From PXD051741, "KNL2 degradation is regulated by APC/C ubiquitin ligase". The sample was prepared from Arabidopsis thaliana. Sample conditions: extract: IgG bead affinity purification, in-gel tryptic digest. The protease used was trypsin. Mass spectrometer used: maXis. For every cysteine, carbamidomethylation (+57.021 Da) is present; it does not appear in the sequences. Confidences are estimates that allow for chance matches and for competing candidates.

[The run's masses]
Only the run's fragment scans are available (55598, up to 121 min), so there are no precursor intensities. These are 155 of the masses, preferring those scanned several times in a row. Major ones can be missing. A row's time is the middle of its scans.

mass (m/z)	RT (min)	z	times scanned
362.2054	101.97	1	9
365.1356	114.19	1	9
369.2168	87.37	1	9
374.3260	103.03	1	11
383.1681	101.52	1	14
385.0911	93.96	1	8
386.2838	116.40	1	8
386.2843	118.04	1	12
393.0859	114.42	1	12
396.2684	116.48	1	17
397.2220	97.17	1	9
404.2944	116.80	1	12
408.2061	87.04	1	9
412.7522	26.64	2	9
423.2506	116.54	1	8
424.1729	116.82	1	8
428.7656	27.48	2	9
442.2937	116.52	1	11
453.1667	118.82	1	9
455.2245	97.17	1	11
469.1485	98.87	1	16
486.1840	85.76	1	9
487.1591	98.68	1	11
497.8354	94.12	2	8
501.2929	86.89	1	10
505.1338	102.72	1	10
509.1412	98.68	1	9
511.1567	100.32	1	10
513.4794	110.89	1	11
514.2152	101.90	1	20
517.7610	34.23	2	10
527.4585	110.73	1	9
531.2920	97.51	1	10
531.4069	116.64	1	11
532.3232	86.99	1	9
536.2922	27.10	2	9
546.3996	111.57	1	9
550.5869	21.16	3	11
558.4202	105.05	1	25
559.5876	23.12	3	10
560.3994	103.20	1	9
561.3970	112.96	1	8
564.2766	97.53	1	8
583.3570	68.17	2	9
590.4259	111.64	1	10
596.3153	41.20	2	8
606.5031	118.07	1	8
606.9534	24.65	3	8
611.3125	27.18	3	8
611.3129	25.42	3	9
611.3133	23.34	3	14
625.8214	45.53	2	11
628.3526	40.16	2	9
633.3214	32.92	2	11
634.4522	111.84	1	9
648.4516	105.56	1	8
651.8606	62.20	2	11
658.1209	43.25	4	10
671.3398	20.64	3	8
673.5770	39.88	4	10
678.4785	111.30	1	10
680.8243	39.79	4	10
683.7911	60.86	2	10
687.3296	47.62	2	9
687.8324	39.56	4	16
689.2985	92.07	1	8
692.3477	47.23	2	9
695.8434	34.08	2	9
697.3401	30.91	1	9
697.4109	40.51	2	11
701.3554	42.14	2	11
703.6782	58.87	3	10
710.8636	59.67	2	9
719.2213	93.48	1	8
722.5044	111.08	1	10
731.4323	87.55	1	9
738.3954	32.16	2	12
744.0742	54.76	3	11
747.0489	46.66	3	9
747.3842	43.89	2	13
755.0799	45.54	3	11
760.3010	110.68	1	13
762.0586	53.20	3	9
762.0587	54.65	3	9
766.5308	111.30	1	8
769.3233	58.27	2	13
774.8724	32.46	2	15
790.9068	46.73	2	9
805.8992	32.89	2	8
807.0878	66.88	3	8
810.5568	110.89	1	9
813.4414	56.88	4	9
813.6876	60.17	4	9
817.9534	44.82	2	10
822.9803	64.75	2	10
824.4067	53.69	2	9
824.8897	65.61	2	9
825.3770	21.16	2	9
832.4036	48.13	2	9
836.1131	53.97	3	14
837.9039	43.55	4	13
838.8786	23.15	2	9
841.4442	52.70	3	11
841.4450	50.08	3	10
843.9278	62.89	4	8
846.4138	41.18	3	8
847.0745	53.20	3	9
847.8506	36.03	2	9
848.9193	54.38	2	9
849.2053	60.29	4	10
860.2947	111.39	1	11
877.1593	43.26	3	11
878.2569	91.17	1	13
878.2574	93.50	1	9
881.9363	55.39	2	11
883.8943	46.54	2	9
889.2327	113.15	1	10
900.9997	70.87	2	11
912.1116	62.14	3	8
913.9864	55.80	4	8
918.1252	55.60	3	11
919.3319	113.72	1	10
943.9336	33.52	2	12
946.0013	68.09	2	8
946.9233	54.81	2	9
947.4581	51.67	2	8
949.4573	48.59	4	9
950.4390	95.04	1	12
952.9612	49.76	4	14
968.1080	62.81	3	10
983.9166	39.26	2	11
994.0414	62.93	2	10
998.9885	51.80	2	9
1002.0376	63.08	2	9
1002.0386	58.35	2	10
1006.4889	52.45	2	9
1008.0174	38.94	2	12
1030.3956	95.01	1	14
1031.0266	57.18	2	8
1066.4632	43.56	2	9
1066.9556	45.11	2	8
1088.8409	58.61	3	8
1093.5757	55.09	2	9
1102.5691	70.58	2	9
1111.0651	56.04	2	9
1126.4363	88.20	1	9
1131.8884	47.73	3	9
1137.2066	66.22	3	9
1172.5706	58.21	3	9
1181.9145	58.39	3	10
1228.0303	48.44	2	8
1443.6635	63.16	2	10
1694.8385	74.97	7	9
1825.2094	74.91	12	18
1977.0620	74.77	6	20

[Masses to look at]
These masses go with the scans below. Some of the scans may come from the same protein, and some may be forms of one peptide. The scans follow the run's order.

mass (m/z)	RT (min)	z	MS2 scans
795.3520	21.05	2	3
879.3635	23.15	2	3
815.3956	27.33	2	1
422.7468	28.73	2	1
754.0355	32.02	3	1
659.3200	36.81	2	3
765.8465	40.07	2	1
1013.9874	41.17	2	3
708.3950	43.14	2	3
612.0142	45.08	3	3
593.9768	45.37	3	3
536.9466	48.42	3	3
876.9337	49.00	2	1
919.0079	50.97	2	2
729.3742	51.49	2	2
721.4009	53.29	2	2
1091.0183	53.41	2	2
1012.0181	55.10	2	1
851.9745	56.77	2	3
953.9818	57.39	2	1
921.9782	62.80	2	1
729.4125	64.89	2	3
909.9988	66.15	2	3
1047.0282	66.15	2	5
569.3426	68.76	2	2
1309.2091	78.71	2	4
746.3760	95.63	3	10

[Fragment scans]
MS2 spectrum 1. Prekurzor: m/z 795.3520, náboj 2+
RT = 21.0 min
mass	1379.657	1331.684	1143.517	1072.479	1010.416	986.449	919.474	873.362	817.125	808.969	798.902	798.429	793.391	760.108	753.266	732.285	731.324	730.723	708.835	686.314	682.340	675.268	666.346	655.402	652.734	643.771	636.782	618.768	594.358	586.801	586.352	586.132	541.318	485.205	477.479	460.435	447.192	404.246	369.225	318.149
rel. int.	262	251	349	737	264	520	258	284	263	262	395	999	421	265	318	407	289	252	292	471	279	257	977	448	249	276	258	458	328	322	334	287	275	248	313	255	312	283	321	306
Call: SMVEASTSDYDKEK
Match probability: 0.90
Not ruled out: none
From: Chaperonin CPN60-like 1, mitochondrial (At2g33210, Q8L7B5)
Fragment annotation: {"b3": 318.15, "y3": 404.25, "b4": 447.19, "y11^2": 636.78, "y5": 682.34, "y12^2": 686.31, "y9": 1072.48, "y10": 1143.52}

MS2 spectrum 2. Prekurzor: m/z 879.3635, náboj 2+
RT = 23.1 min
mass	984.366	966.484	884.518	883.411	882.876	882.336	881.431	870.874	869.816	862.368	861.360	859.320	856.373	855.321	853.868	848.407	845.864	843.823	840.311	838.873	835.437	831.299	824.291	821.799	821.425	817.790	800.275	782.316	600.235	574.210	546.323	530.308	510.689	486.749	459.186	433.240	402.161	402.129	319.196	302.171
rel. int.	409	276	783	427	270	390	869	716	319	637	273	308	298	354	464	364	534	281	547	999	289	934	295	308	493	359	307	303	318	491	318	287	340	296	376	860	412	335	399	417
Call: no confident match

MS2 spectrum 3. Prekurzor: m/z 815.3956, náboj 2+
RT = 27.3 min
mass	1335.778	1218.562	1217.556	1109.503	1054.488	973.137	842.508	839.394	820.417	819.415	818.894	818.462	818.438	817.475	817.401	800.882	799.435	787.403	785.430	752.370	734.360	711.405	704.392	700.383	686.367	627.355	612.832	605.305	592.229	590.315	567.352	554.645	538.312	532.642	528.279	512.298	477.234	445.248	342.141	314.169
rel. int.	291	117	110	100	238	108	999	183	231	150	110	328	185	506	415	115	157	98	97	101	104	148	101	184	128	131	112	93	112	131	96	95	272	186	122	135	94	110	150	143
Call: EALVYNTPDDHVTR
Match probability: 0.90
Not ruled out: none
From: GTPase Der (ENGA-2, F4KFX1)
Fragment annotation: {"b3": 314.17, "y4": 512.30, "y7": 839.39, "y9": 1054.49, "y10": 1217.56, "y10 13C": 1218.56}

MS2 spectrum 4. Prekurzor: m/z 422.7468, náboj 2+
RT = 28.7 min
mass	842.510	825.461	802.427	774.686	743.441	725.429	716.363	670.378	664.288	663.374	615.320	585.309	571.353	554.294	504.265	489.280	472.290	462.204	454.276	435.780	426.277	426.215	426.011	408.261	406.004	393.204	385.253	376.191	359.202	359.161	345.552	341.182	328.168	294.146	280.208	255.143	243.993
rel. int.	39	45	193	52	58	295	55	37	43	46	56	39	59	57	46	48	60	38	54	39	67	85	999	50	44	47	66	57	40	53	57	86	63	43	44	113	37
Call: TTAVSLPR
Match probability: 0.99
Not ruled out: none
From: Non-specific lipid transfer protein GPI-anchored 20 (LTPG20, Q9LJ85)
Fragment annotation: {"y2-NH3": 255.14, "y3": 385.25, "y4-H2O": 454.28, "y4": 472.29, "y5": 571.35, "b7": 670.38, "y7-H2O": 725.43, "y7": 743.44}

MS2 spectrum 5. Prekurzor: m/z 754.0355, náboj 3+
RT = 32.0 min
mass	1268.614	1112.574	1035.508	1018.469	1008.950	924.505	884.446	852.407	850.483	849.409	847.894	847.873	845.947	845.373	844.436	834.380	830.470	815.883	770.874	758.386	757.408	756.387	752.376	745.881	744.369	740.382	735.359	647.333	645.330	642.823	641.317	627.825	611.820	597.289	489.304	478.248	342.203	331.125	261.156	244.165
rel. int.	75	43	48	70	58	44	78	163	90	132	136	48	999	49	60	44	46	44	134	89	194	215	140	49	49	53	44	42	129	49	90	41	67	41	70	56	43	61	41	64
Call: ILDNTYGN(+0.98)GTANTALVYHHGK
Match probability: 0.70
Not ruled out: ILDNTYGNGTAN(+0.98)TALVYHHGK - 0.10; another sequence or form - 0.20
From: Carotenoid 9,10(9',10')-cleavage dioxygenase 1 (CCD1, O65572), if the peptide is right
Fragment annotation, taking the likeliest candidate: {"b3": 342.20, "y4": 478.25, "y5": 641.32, "y12-H2O^2": 647.33, "y6": 740.38, "y15^2": 770.87, "y16^2": 852.41, "y8": 924.51, "y19-NH3^2": 1008.95}

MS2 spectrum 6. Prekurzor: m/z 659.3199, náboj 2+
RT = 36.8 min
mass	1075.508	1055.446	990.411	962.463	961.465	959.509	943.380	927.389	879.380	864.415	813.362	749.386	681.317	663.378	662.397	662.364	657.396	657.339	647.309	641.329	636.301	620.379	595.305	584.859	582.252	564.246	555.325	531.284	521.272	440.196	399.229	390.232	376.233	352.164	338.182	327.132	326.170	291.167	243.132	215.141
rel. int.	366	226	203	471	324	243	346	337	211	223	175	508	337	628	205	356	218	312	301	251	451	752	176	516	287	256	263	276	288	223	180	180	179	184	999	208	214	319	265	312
Call: LENPDLDMVSGK
Match probability: 0.99
Not ruled out: none
From: Carotenoid 9,10(9',10')-cleavage dioxygenase 1 (CCD1, O65572)
Fragment annotation: {"a2": 215.14, "b2": 243.13, "y3": 291.17, "int. PDL": 326.17, "int. NPD": 327.13, "y4": 390.23, "y5": 521.27, "y6": 636.30, "y7": 749.39, "y8": 864.42, "y9": 961.47, "y10": 1075.51}
Likely co-fragmented peptide: NM(+15.99)QDMVEDYR, charge 2, m/z 658.76; its peaks: y2 338.18, y4 582.25, y5 681.32, y7 927.39, y8 1055.45

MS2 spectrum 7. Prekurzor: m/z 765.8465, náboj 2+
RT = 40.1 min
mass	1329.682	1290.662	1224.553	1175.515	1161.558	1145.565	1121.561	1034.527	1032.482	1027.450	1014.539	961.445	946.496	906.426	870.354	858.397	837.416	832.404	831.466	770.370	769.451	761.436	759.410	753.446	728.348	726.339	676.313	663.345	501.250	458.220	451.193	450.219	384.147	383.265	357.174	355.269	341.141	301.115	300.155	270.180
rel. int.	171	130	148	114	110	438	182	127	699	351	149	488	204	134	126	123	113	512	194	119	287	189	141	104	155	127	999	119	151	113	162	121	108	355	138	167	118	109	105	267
Call: LENFGNELYEM(+15.99)R
Match probability: 0.90
Not ruled out: none
From: Carotenoid 9,10(9',10')-cleavage dioxygenase 1 (CCD1, O65572)
Fragment annotation: {"b3": 357.17, "y3": 451.19, "y5-CH4SO": 663.35, "y7-CH4SO": 906.43, "y8": 1027.45}

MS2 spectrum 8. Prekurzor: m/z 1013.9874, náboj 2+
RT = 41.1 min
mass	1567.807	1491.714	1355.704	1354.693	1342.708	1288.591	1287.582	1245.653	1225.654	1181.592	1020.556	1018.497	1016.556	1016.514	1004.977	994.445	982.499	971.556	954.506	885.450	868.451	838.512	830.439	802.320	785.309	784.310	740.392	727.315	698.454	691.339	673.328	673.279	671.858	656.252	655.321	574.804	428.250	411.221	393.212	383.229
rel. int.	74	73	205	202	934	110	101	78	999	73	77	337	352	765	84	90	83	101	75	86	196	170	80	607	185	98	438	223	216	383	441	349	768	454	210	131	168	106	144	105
Call: GADSENVEPLFQPTNPSPK
Match probability: 0.90
Not ruled out: none
From: hypothetical protein (AT9943_LOCUS13182, A0A7G2EV83)
Fragment annotation: {"y4-NH3": 411.22, "y4": 428.25, "b7-NH3": 656.25, "b7": 673.28, "y7": 740.39, "b8-H2O": 784.31, "b8": 802.32, "y8": 868.45, "b10-H2O": 994.45, "prec-H2O^2": 1004.98, "y11": 1225.65, "b12": 1287.58, "b12 13C": 1288.59, "y12": 1354.69, "y12 13C": 1355.70, "y14": 1567.81}

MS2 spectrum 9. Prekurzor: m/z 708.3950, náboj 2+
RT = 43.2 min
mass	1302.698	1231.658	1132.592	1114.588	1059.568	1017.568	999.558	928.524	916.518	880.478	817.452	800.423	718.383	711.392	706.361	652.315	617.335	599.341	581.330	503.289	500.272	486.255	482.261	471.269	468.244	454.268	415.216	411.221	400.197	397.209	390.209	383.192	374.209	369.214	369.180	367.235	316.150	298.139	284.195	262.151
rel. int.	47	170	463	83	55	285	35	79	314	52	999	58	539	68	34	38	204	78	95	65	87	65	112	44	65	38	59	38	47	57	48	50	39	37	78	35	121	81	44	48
Call: LAVDTVVTNLQSR
Match probability: 0.99
Not ruled out: none
From: Chaperonin CPN60-like 1, mitochondrial (At2g33210, Q8L7B5)
Fragment annotation: {"y2": 262.15, "b3": 284.20, "int. VDT-H2O": 298.14, "int. VDT": 316.15, "y3": 390.21, "int. VDTV": 415.22, "b5-H2O": 482.26, "b5": 500.27, "y4": 503.29, "b6-H2O": 581.33, "b6": 599.34, "y5": 617.34, "y6": 718.38, "y7-NH3": 800.42, "y7": 817.45, "y8": 916.52, "y9-H2O": 999.56, "y9": 1017.57, "y10-H2O": 1114.59, "y10": 1132.59, "y11": 1231.66, "y12": 1302.70}

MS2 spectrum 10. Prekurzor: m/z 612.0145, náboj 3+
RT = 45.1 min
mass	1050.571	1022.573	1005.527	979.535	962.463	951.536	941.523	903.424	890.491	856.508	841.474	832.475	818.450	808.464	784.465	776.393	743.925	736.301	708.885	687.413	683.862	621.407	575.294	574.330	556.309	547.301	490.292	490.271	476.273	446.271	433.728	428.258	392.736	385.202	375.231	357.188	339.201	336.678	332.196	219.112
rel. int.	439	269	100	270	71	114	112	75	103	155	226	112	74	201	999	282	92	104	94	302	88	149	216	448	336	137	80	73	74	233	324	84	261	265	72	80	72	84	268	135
Call: AFEARPPPLAPLQASLR
Match probability: 0.99
Not ruled out: none
From: BTB/POZ domain-containing protein At2g04740 (At2g04740, Q9SJ85)
Fragment annotation: {"b2": 219.11, "b6^2": 336.68, "int. PLQ": 339.20, "int. EAR": 357.19, "y3": 375.23, "b7^2": 385.20, "y7^2": 392.74, "y8^2": 428.26, "b8^2": 433.73, "y4": 446.27, "b9^2": 490.27, "a5": 547.30, "y5": 574.33, "b5": 575.29, "y6": 687.41, "y7": 784.47, "y15^2": 808.46, "a9": 951.54, "b9": 979.54, "a10": 1022.57, "b10": 1050.57}

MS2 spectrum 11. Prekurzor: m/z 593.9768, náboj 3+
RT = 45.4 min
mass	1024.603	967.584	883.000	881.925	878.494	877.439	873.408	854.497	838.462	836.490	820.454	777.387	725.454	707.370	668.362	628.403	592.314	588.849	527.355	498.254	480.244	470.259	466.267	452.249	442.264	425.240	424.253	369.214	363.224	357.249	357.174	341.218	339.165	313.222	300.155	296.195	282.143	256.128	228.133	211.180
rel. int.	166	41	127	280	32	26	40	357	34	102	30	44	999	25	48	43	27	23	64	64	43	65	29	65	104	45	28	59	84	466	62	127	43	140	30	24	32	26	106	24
Call: no confident match

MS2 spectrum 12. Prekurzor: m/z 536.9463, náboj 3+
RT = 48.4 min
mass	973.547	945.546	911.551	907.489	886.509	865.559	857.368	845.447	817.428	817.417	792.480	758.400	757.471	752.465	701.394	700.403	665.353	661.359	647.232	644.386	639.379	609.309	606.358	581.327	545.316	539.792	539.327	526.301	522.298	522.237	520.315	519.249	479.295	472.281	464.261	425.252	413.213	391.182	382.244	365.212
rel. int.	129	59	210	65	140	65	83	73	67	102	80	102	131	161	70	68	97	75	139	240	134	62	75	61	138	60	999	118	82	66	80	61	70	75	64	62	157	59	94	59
Call: CELEDPLILIHEK
Match probability: 0.99
Not ruled out: none
From: Chaperonin CPN60-like 1, mitochondrial (At2g33210, Q8L7B5)
Fragment annotation: {"y3": 413.21, "y4": 526.30, "y5": 639.38, "b5": 647.23, "y6": 752.47, "b7": 857.37, "y7": 865.56}

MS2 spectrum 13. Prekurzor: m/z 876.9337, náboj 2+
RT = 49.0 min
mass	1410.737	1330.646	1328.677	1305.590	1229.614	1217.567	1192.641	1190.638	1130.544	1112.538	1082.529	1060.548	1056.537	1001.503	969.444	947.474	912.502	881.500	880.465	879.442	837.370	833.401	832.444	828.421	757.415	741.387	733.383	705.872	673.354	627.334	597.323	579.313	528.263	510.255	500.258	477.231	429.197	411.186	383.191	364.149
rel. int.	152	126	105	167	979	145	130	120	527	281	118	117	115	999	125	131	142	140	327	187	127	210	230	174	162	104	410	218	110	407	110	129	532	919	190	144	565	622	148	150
Call: SEFISELDVPSSSSIR
Match probability: 0.90
Not ruled out: none
From: Ubiquitin carboxyl-terminal hydrolase 24 (UBP24, Q9FPS3)
Fragment annotation: {"b3": 364.15, "b4": 477.23, "y7": 733.38, "y8": 832.44, "y15^2": 833.40, "y9": 947.47, "y10": 1060.55}

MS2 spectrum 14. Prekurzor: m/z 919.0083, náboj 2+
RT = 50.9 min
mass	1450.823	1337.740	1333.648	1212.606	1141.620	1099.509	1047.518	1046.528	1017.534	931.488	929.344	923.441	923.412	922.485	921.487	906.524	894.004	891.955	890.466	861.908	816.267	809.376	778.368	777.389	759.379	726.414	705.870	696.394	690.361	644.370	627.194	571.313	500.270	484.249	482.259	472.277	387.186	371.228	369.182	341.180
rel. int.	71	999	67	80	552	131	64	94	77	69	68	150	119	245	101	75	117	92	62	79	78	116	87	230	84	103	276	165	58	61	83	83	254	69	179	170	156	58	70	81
Call: EGTVLPVPISAEPVSSVR
Match probability: 0.90
Not ruled out: none
From: hypothetical protein (AN1_LOCUS10717, A0A654F6E7)
Fragment annotation: {"int. GTVL": 371.23, "b4": 387.19, "a5": 472.28, "b5-H2O": 482.26, "b5": 500.27, "y11^2": 571.31, "y6": 644.37, "b7": 696.39, "b9": 906.52, "y9": 931.49, "y11": 1141.62, "y13": 1337.74, "y14": 1450.82}

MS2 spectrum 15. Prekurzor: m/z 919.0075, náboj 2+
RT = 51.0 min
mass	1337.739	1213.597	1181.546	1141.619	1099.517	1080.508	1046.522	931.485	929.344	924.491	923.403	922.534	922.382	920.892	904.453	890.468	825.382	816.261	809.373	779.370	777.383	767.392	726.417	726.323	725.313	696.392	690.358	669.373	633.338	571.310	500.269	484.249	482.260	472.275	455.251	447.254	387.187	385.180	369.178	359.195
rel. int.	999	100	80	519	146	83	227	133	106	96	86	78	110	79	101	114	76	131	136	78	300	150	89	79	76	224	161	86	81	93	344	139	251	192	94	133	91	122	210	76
Same precursor as scan 14 and at about the same time. Recurring here: that scan's b4, b5, b7, y9, y11, y11^2 and y13.
Call: EGTVLPVPISAEPVSSVR
Match probability: 0.60
Not ruled out: another sequence or form - 0.40
From: hypothetical protein (AN1_LOCUS10717, A0A654F6E7), if the peptide is right
Fragment annotation: {"a4": 359.20, "b4-H2O": 369.18, "b4": 387.19, "a5": 472.28, "b5-H2O": 482.26, "b5": 500.27, "y11^2": 571.31, "y13^2": 669.37, "b7": 696.39, "y9": 931.49, "y11": 1141.62, "y13": 1337.74}

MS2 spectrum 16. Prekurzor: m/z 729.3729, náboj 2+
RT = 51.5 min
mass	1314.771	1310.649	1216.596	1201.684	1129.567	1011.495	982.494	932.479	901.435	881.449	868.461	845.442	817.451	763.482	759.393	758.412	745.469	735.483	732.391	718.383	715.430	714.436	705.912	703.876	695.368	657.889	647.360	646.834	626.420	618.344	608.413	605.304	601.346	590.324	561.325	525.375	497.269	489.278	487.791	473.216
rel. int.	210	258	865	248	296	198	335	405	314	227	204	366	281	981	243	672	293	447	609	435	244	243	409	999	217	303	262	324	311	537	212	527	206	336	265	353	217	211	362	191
Call: IQSFTYIPFEGR
Match probability: 0.99
Not ruled out: none
From: tRNA (guanine(10)-N(2))-methyltransferase (At3g26410, A0A5S9XFT6)
Fragment annotation: {"y5": 605.30, "y6": 718.38, "y7": 881.45, "b8-H2O": 932.48, "y8": 982.49, "y9": 1129.57, "y10": 1216.60}

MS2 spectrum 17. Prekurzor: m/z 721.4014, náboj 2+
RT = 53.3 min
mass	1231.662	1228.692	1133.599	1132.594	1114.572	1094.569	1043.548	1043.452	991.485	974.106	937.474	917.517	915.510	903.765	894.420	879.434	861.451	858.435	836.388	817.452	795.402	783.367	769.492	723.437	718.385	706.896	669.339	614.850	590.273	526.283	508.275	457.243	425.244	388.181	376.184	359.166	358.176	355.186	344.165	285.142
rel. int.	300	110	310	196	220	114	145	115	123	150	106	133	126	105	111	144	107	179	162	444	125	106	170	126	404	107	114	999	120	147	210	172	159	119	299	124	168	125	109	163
Compared with scan 9, this peptide measures about 26.01 Da heavier. The peaks in common include scan 9's y6, y7, y10 and y11. Moved by the same mass: scan 9's b5 to 526.28.
Call: (+26.02)-LAVDTVVTNLQSR
Match probability: 0.90
Not ruled out: none
From: Chaperonin CPN60-like 1, mitochondrial (At2g33210, Q8L7B5)
Fragment annotation: {"int. TNLQ": 457.24, "b5-H2O": 508.28, "b5": 526.28, "y6": 718.39, "y7": 817.45, "y10": 1132.59, "y11": 1231.66}

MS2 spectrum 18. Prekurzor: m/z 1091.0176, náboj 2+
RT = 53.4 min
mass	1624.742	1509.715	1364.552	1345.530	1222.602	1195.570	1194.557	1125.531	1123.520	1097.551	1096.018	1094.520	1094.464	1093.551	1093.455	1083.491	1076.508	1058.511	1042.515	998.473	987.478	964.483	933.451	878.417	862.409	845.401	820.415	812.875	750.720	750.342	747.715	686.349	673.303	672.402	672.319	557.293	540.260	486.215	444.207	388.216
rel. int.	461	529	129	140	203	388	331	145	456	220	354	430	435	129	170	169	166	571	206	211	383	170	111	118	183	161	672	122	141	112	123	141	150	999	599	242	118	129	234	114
Call: SVEQLDPAFAPTEYELESR
Match probability: 0.90
Not ruled out: none
From: Protein root UVB sensitive 6 (RUS6, Q93YU2)
Fragment annotation: {"b4": 444.21, "int. EQLD": 486.22, "b5-NH3": 540.26, "b5": 557.29, "b6": 672.32, "y14^2": 812.88, "y16^2": 933.45, "b9": 987.48, "b10": 1058.51, "y9": 1123.52, "y10": 1194.56, "y10 13C": 1195.57, "y13": 1509.72, "y14": 1624.74}

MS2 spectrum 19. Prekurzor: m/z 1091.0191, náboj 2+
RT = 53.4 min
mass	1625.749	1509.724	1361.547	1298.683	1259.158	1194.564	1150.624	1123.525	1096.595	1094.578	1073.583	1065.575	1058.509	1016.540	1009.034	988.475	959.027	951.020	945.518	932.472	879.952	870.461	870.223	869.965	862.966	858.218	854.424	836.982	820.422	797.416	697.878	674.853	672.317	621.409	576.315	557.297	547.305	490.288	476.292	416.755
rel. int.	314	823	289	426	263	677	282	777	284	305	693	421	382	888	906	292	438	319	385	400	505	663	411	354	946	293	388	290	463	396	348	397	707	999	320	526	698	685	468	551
Same precursor as scan 18 and at about the same time. Shared peaks include scan 18's b5, b6, b10, y9, y10 and y13.
Call: SVEQLDPAFAPTEYELESR
Match probability: 0.60
Not ruled out: another sequence or form - 0.40
From: Protein root UVB sensitive 6 (RUS6, Q93YU2), if the peptide is right
Fragment annotation: {"b5": 557.30, "b6": 672.32, "b10": 1058.51, "y9": 1123.53, "y10": 1194.56, "y13": 1509.72}

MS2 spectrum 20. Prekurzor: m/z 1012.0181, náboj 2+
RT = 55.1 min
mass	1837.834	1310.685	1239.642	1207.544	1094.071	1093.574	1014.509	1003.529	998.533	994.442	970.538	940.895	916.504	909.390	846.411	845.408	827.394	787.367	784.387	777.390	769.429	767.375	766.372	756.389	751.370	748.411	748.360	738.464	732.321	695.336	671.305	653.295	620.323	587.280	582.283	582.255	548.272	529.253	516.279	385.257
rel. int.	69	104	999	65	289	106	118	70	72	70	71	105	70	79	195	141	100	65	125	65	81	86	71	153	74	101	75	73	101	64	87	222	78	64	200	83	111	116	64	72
Call: ISYTTFAPPEFGAGQAPLR
Match probability: 0.90
Not ruled out: none
From: Mediator of RNA polymerase II transcription subunit 4 (MED4, Q9LZ00)
Fragment annotation: {"y3": 385.26, "b5-H2O": 548.27, "y12^2": 620.32, "b6-H2O": 695.34, "a7": 756.39, "b7-H2O": 766.37, "y8": 769.43, "b7": 784.39, "y9": 916.50, "y12": 1239.64, "y13": 1310.69}

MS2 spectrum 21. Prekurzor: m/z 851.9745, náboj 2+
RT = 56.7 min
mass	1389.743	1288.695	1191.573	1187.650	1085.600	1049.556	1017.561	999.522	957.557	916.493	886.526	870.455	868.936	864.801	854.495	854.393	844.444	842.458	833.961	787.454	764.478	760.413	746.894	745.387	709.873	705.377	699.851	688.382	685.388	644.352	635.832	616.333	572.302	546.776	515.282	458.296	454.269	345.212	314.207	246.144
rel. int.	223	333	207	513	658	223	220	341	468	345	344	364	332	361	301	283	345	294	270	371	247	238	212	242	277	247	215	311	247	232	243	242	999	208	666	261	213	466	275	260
Call: SLLTTTEAVVTEIPTK
Match probability: 0.99
Not ruled out: none
From: Chaperonin CPN60-like 1, mitochondrial (At2g33210, Q8L7B5)
Fragment annotation: {"b3": 314.21, "y3": 345.21, "y4": 458.30, "y6": 688.38, "y7": 787.45, "y8": 886.53, "b9": 916.49, "y9": 957.56, "y11": 1187.65, "y12": 1288.70, "y13": 1389.74}

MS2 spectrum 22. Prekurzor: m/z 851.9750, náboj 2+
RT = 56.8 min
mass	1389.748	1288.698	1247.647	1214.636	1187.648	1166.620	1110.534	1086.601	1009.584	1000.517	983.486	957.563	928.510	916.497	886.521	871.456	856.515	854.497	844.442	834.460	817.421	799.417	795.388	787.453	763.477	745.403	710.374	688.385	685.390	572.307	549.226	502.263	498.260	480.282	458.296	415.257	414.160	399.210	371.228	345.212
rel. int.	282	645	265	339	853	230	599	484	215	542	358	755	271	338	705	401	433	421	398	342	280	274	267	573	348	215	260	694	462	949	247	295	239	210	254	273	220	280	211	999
The same precursor as scan 21 and at about the same time. The peaks in common include that scan's y4, y6, y7, y8, y9, y11, y12 and y13.
Call: SLLTTTEAVVTEIPTK
Match probability: 0.99
Not ruled out: none
From: Chaperonin CPN60-like 1, mitochondrial (At2g33210, Q8L7B5)
Fragment annotation: {"y3": 345.21, "int. AVVT": 371.23, "b4": 415.26, "y4": 458.30, "y6": 688.39, "y7": 787.45, "b8-H2O": 799.42, "b8": 817.42, "y8": 886.52, "b9": 916.50, "y9": 957.56, "y10": 1086.60, "y11": 1187.65, "y12": 1288.70, "y13": 1389.75}

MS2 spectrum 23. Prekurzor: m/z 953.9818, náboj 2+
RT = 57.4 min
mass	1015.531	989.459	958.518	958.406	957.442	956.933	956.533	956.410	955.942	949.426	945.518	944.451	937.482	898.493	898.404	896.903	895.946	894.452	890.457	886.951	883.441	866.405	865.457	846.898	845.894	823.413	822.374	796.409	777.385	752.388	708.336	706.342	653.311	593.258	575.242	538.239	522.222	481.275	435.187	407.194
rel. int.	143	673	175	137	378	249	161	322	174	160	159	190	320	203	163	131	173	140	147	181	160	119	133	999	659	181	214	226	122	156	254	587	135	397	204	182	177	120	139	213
Call: VLEDGDLQTLGIIDYDK
Match probability: 0.60
Not ruled out: another sequence or form - 0.40
From: Carotenoid 9,10(9',10')-cleavage dioxygenase 1 (CCD1, O65572), if the peptide is right
Fragment annotation: {"y3-H2O": 407.19, "y4-H2O": 522.22, "y5": 653.31, "y7": 823.41, "y16-NH3^2": 895.95}

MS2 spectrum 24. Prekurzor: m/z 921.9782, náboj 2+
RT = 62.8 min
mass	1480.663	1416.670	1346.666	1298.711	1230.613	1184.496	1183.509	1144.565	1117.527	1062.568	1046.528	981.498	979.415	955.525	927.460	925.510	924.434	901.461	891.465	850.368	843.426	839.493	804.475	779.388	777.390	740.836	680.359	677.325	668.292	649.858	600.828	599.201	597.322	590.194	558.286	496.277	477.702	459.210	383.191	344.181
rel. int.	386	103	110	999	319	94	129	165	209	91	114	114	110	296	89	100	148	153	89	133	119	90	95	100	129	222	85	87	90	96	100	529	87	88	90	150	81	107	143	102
Call: ETLLGVLSEQVCEPIR
Match probability: 0.90
Not ruled out: none
From: SH3 domain-containing protein 1 (SH3P1, Q9C865)
Fragment annotation: {"b3": 344.18, "b5-H2O": 496.28, "y7": 901.46, "y9": 1117.53, "y10": 1230.61}

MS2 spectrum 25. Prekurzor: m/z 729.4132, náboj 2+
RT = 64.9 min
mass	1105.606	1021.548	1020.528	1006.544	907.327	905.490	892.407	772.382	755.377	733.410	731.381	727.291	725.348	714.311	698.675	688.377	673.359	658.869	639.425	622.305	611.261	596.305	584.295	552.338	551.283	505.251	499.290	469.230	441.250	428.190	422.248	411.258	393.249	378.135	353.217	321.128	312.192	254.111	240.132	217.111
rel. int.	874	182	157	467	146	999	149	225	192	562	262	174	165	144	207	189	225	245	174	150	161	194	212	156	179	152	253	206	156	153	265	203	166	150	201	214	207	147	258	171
Call: AAPIVTPLMEFIR
Match probability: 0.90
Not ruled out: none
From: Regulator of nonsense transcripts UPF3 (UPF3, Q9FVW4)
Fragment annotation: {"b3": 240.13, "int. TPL": 312.19, "b4": 353.22, "int. PIVT": 411.26, "int. PLMEFI": 731.38, "y7": 905.49, "y8": 1006.54, "y9": 1105.61}

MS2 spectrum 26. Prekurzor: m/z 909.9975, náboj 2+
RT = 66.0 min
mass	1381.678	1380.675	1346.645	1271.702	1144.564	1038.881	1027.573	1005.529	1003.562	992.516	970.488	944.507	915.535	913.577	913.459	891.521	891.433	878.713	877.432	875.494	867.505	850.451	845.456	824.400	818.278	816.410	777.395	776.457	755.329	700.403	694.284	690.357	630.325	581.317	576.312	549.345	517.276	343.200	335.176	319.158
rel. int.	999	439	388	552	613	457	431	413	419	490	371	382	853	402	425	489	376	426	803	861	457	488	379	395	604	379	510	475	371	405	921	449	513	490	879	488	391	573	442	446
Call: LLLVDFDQVSLSSLNR
Match probability: 0.90
Not ruled out: none
From: hypothetical protein (AT9943_LOCUS20668, A0A7G2FIR3)
Fragment annotation: {"y5": 576.31, "y8": 875.49, "b8": 944.51, "y9": 1003.56, "y12": 1380.68}

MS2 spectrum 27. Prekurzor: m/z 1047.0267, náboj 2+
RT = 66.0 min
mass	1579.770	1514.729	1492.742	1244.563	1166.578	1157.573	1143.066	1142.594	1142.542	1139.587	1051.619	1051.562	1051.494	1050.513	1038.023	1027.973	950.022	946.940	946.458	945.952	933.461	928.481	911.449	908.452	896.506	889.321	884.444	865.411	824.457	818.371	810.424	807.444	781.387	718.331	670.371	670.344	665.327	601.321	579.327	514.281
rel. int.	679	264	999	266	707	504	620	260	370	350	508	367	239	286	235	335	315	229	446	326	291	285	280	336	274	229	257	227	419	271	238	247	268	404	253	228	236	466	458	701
Call: AISLESPQTPFDEVGSFLR
Match probability: 0.90
Not ruled out: none
From: Protein root UVB sensitive 6 (RUS6, Q93YU2)
Fragment annotation: {"b5": 514.28, "y5": 579.33, "b6": 601.32, "y14-H2O^2": 781.39, "y7": 807.44, "y16^2": 911.45, "y17-H2O^2": 945.95, "y17-NH3^2": 946.46, "prec-H2O^2": 1038.02, "y10": 1166.58, "y13": 1492.74, "b14": 1514.73, "y14": 1579.77}

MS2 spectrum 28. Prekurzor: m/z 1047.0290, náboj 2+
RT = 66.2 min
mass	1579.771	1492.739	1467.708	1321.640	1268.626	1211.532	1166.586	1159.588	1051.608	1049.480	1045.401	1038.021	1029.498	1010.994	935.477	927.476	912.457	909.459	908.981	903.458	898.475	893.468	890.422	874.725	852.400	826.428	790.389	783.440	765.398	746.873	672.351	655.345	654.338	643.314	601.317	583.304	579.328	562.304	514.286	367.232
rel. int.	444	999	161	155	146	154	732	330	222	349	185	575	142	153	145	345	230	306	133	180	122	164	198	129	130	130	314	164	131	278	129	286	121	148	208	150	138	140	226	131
The same precursor as scan 27 and at about the same time. Shared peaks include that scan's b5, b6, y5, y10, y13 and y14.
Call: AISLESPQTPFDEVGSFLR
Match probability: 0.90
Not ruled out: none
From: Protein root UVB sensitive 6 (RUS6, Q93YU2)
Fragment annotation: {"b4-H2O": 367.23, "b5": 514.29, "y5": 579.33, "b6-H2O": 583.30, "b6": 601.32, "y13^2": 746.87, "y14^2": 790.39, "b8": 826.43, "b9-H2O": 909.46, "b9": 927.48, "prec-H2O^2": 1038.02, "y10": 1166.59, "y13": 1492.74, "y14": 1579.77}

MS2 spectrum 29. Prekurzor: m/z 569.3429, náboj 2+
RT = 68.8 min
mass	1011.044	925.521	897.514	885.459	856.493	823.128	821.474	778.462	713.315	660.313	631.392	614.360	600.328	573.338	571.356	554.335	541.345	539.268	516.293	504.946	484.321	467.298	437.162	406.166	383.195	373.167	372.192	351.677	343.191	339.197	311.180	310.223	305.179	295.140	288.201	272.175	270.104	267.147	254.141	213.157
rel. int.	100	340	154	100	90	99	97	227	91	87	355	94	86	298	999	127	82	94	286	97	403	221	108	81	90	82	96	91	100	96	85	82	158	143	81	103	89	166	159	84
Call: LVFFFPVLR
Match probability: 0.99
Not ruled out: none
From: tRNA (guanine(10)-N(2))-methyltransferase (At3g26410, A0A5S9XFT6)
Fragment annotation: {"b2": 213.16, "y2": 288.20, "y4-NH3": 467.30, "y4": 484.32, "y5-NH3": 614.36, "y5": 631.39, "y6": 778.46, "y7": 925.52}

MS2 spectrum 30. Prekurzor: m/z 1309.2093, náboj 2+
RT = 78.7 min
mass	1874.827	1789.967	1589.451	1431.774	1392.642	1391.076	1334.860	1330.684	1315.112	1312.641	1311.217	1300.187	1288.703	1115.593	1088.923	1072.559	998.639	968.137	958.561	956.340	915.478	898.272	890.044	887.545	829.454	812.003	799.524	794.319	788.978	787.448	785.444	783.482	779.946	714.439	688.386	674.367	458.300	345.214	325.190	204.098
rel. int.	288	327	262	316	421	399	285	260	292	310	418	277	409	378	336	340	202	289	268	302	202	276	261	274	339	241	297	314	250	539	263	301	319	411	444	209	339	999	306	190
Compared with scan 22, the neutral mass is about 914.47 Da heavier. Shared peaks include scan 22's y3, y4, y6, y7 and y12.
Call: TALVDAASVSSLLTTTEAVVTEIPTK
Match probability: 0.90
Not ruled out: none
From: Chaperonin CPN60-like 1, mitochondrial (At2g33210, Q8L7B5)
Fragment annotation: {"y3": 345.21, "y4": 458.30, "y6": 688.39, "y7": 787.45, "b10": 915.48, "b12": 1115.59, "y12": 1288.70, "prec-H2O^2": 1300.19, "y17": 1789.97}

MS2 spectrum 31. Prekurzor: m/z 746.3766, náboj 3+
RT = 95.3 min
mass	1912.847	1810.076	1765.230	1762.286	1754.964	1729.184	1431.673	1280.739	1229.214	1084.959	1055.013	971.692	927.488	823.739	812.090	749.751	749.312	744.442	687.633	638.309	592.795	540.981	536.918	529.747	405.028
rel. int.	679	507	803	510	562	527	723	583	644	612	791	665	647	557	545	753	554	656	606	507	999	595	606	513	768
Call: unknown

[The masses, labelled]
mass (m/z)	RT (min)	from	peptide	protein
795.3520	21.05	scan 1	SMVEASTSDYDKEK	At2g33210
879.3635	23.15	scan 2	unknown	-
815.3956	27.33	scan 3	EALVYNTPDDHVTR	ENGA-2
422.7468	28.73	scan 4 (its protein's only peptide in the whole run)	TTAVSLPR	LTPG20 (rests on one peptide)
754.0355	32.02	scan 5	ILDNTYGN(+0.98)GTANTALVYHHGK (uncertain)	CCD1, if the peptide is right
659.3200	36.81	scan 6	LENPDLDMVSGK	CCD1
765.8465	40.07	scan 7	LENFGNELYEM(+15.99)R	CCD1
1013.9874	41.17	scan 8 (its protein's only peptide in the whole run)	GADSENVEPLFQPTNPSPK	hypothetical protein (A0A7G2EV83) (rests on one peptide)
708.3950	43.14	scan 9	LAVDTVVTNLQSR	At2g33210
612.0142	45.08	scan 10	AFEARPPPLAPLQASLR	At2g04740
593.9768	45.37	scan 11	unknown	-
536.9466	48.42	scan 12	CELEDPLILIHEK	At2g33210
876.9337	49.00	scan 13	SEFISELDVPSSSSIR	UBP24
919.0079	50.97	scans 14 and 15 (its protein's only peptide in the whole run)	EGTVLPVPISAEPVSSVR	hypothetical protein (A0A654F6E7) (rests on one peptide)
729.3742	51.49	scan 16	IQSFTYIPFEGR	tRNA (guanine(10)-N(2))-methyltransferase (A0A5S9XFT6)
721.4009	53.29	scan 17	(+26.02)-LAVDTVVTNLQSR	At2g33210
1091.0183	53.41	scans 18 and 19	SVEQLDPAFAPTEYELESR	RUS6
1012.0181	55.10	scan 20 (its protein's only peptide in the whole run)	ISYTTFAPPEFGAGQAPLR	MED4 (rests on one peptide)
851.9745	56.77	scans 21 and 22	SLLTTTEAVVTEIPTK	At2g33210
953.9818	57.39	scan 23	VLEDGDLQTLGIIDYDK (uncertain)	CCD1, if the peptide is right
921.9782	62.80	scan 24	ETLLGVLSEQVCEPIR	SH3P1
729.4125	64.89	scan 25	AAPIVTPLMEFIR	UPF3
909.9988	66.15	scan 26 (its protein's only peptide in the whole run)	LLLVDFDQVSLSSLNR	hypothetical protein (A0A7G2FIR3) (rests on one peptide)
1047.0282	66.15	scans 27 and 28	AISLESPQTPFDEVGSFLR	RUS6
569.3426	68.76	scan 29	LVFFFPVLR	tRNA (guanine(10)-N(2))-methyltransferase (A0A5S9XFT6)
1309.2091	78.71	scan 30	TALVDAASVSSLLTTTEAVVTEIPTK	At2g33210
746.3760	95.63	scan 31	unknown	-

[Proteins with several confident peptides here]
- Scans 1, 9, 12, 17, 21, 22 and 30: 5 peptides of Chaperonin CPN60-like 1, mitochondrial (At2g33210, Q8L7B5). These scans cover residues 153-165, 244-256, 382-395 and 534-559 of its 585 residues.
- Scans 6 and 7: 2 peptides of Carotenoid 9,10(9',10')-cleavage dioxygenase 1 (CCD1, O65572). These scans cover residues 354-365 and 370-381 of its 538 residues. Scans 5 and 23 may belong here too.
- Scans 16 and 29: 2 peptides of tRNA (guanine(10)-N(2))-methyltransferase (At3g26410, A0A5S9XFT6). These scans cover residues 129-140 and 367-375 of its 477 residues.
- Scans 18, 27 and 28: 2 peptides of Protein root UVB sensitive 6 (RUS6, Q93YU2). These scans cover residues 91-109 and 434-452 of its 497 residues. Scan 19 may belong here too.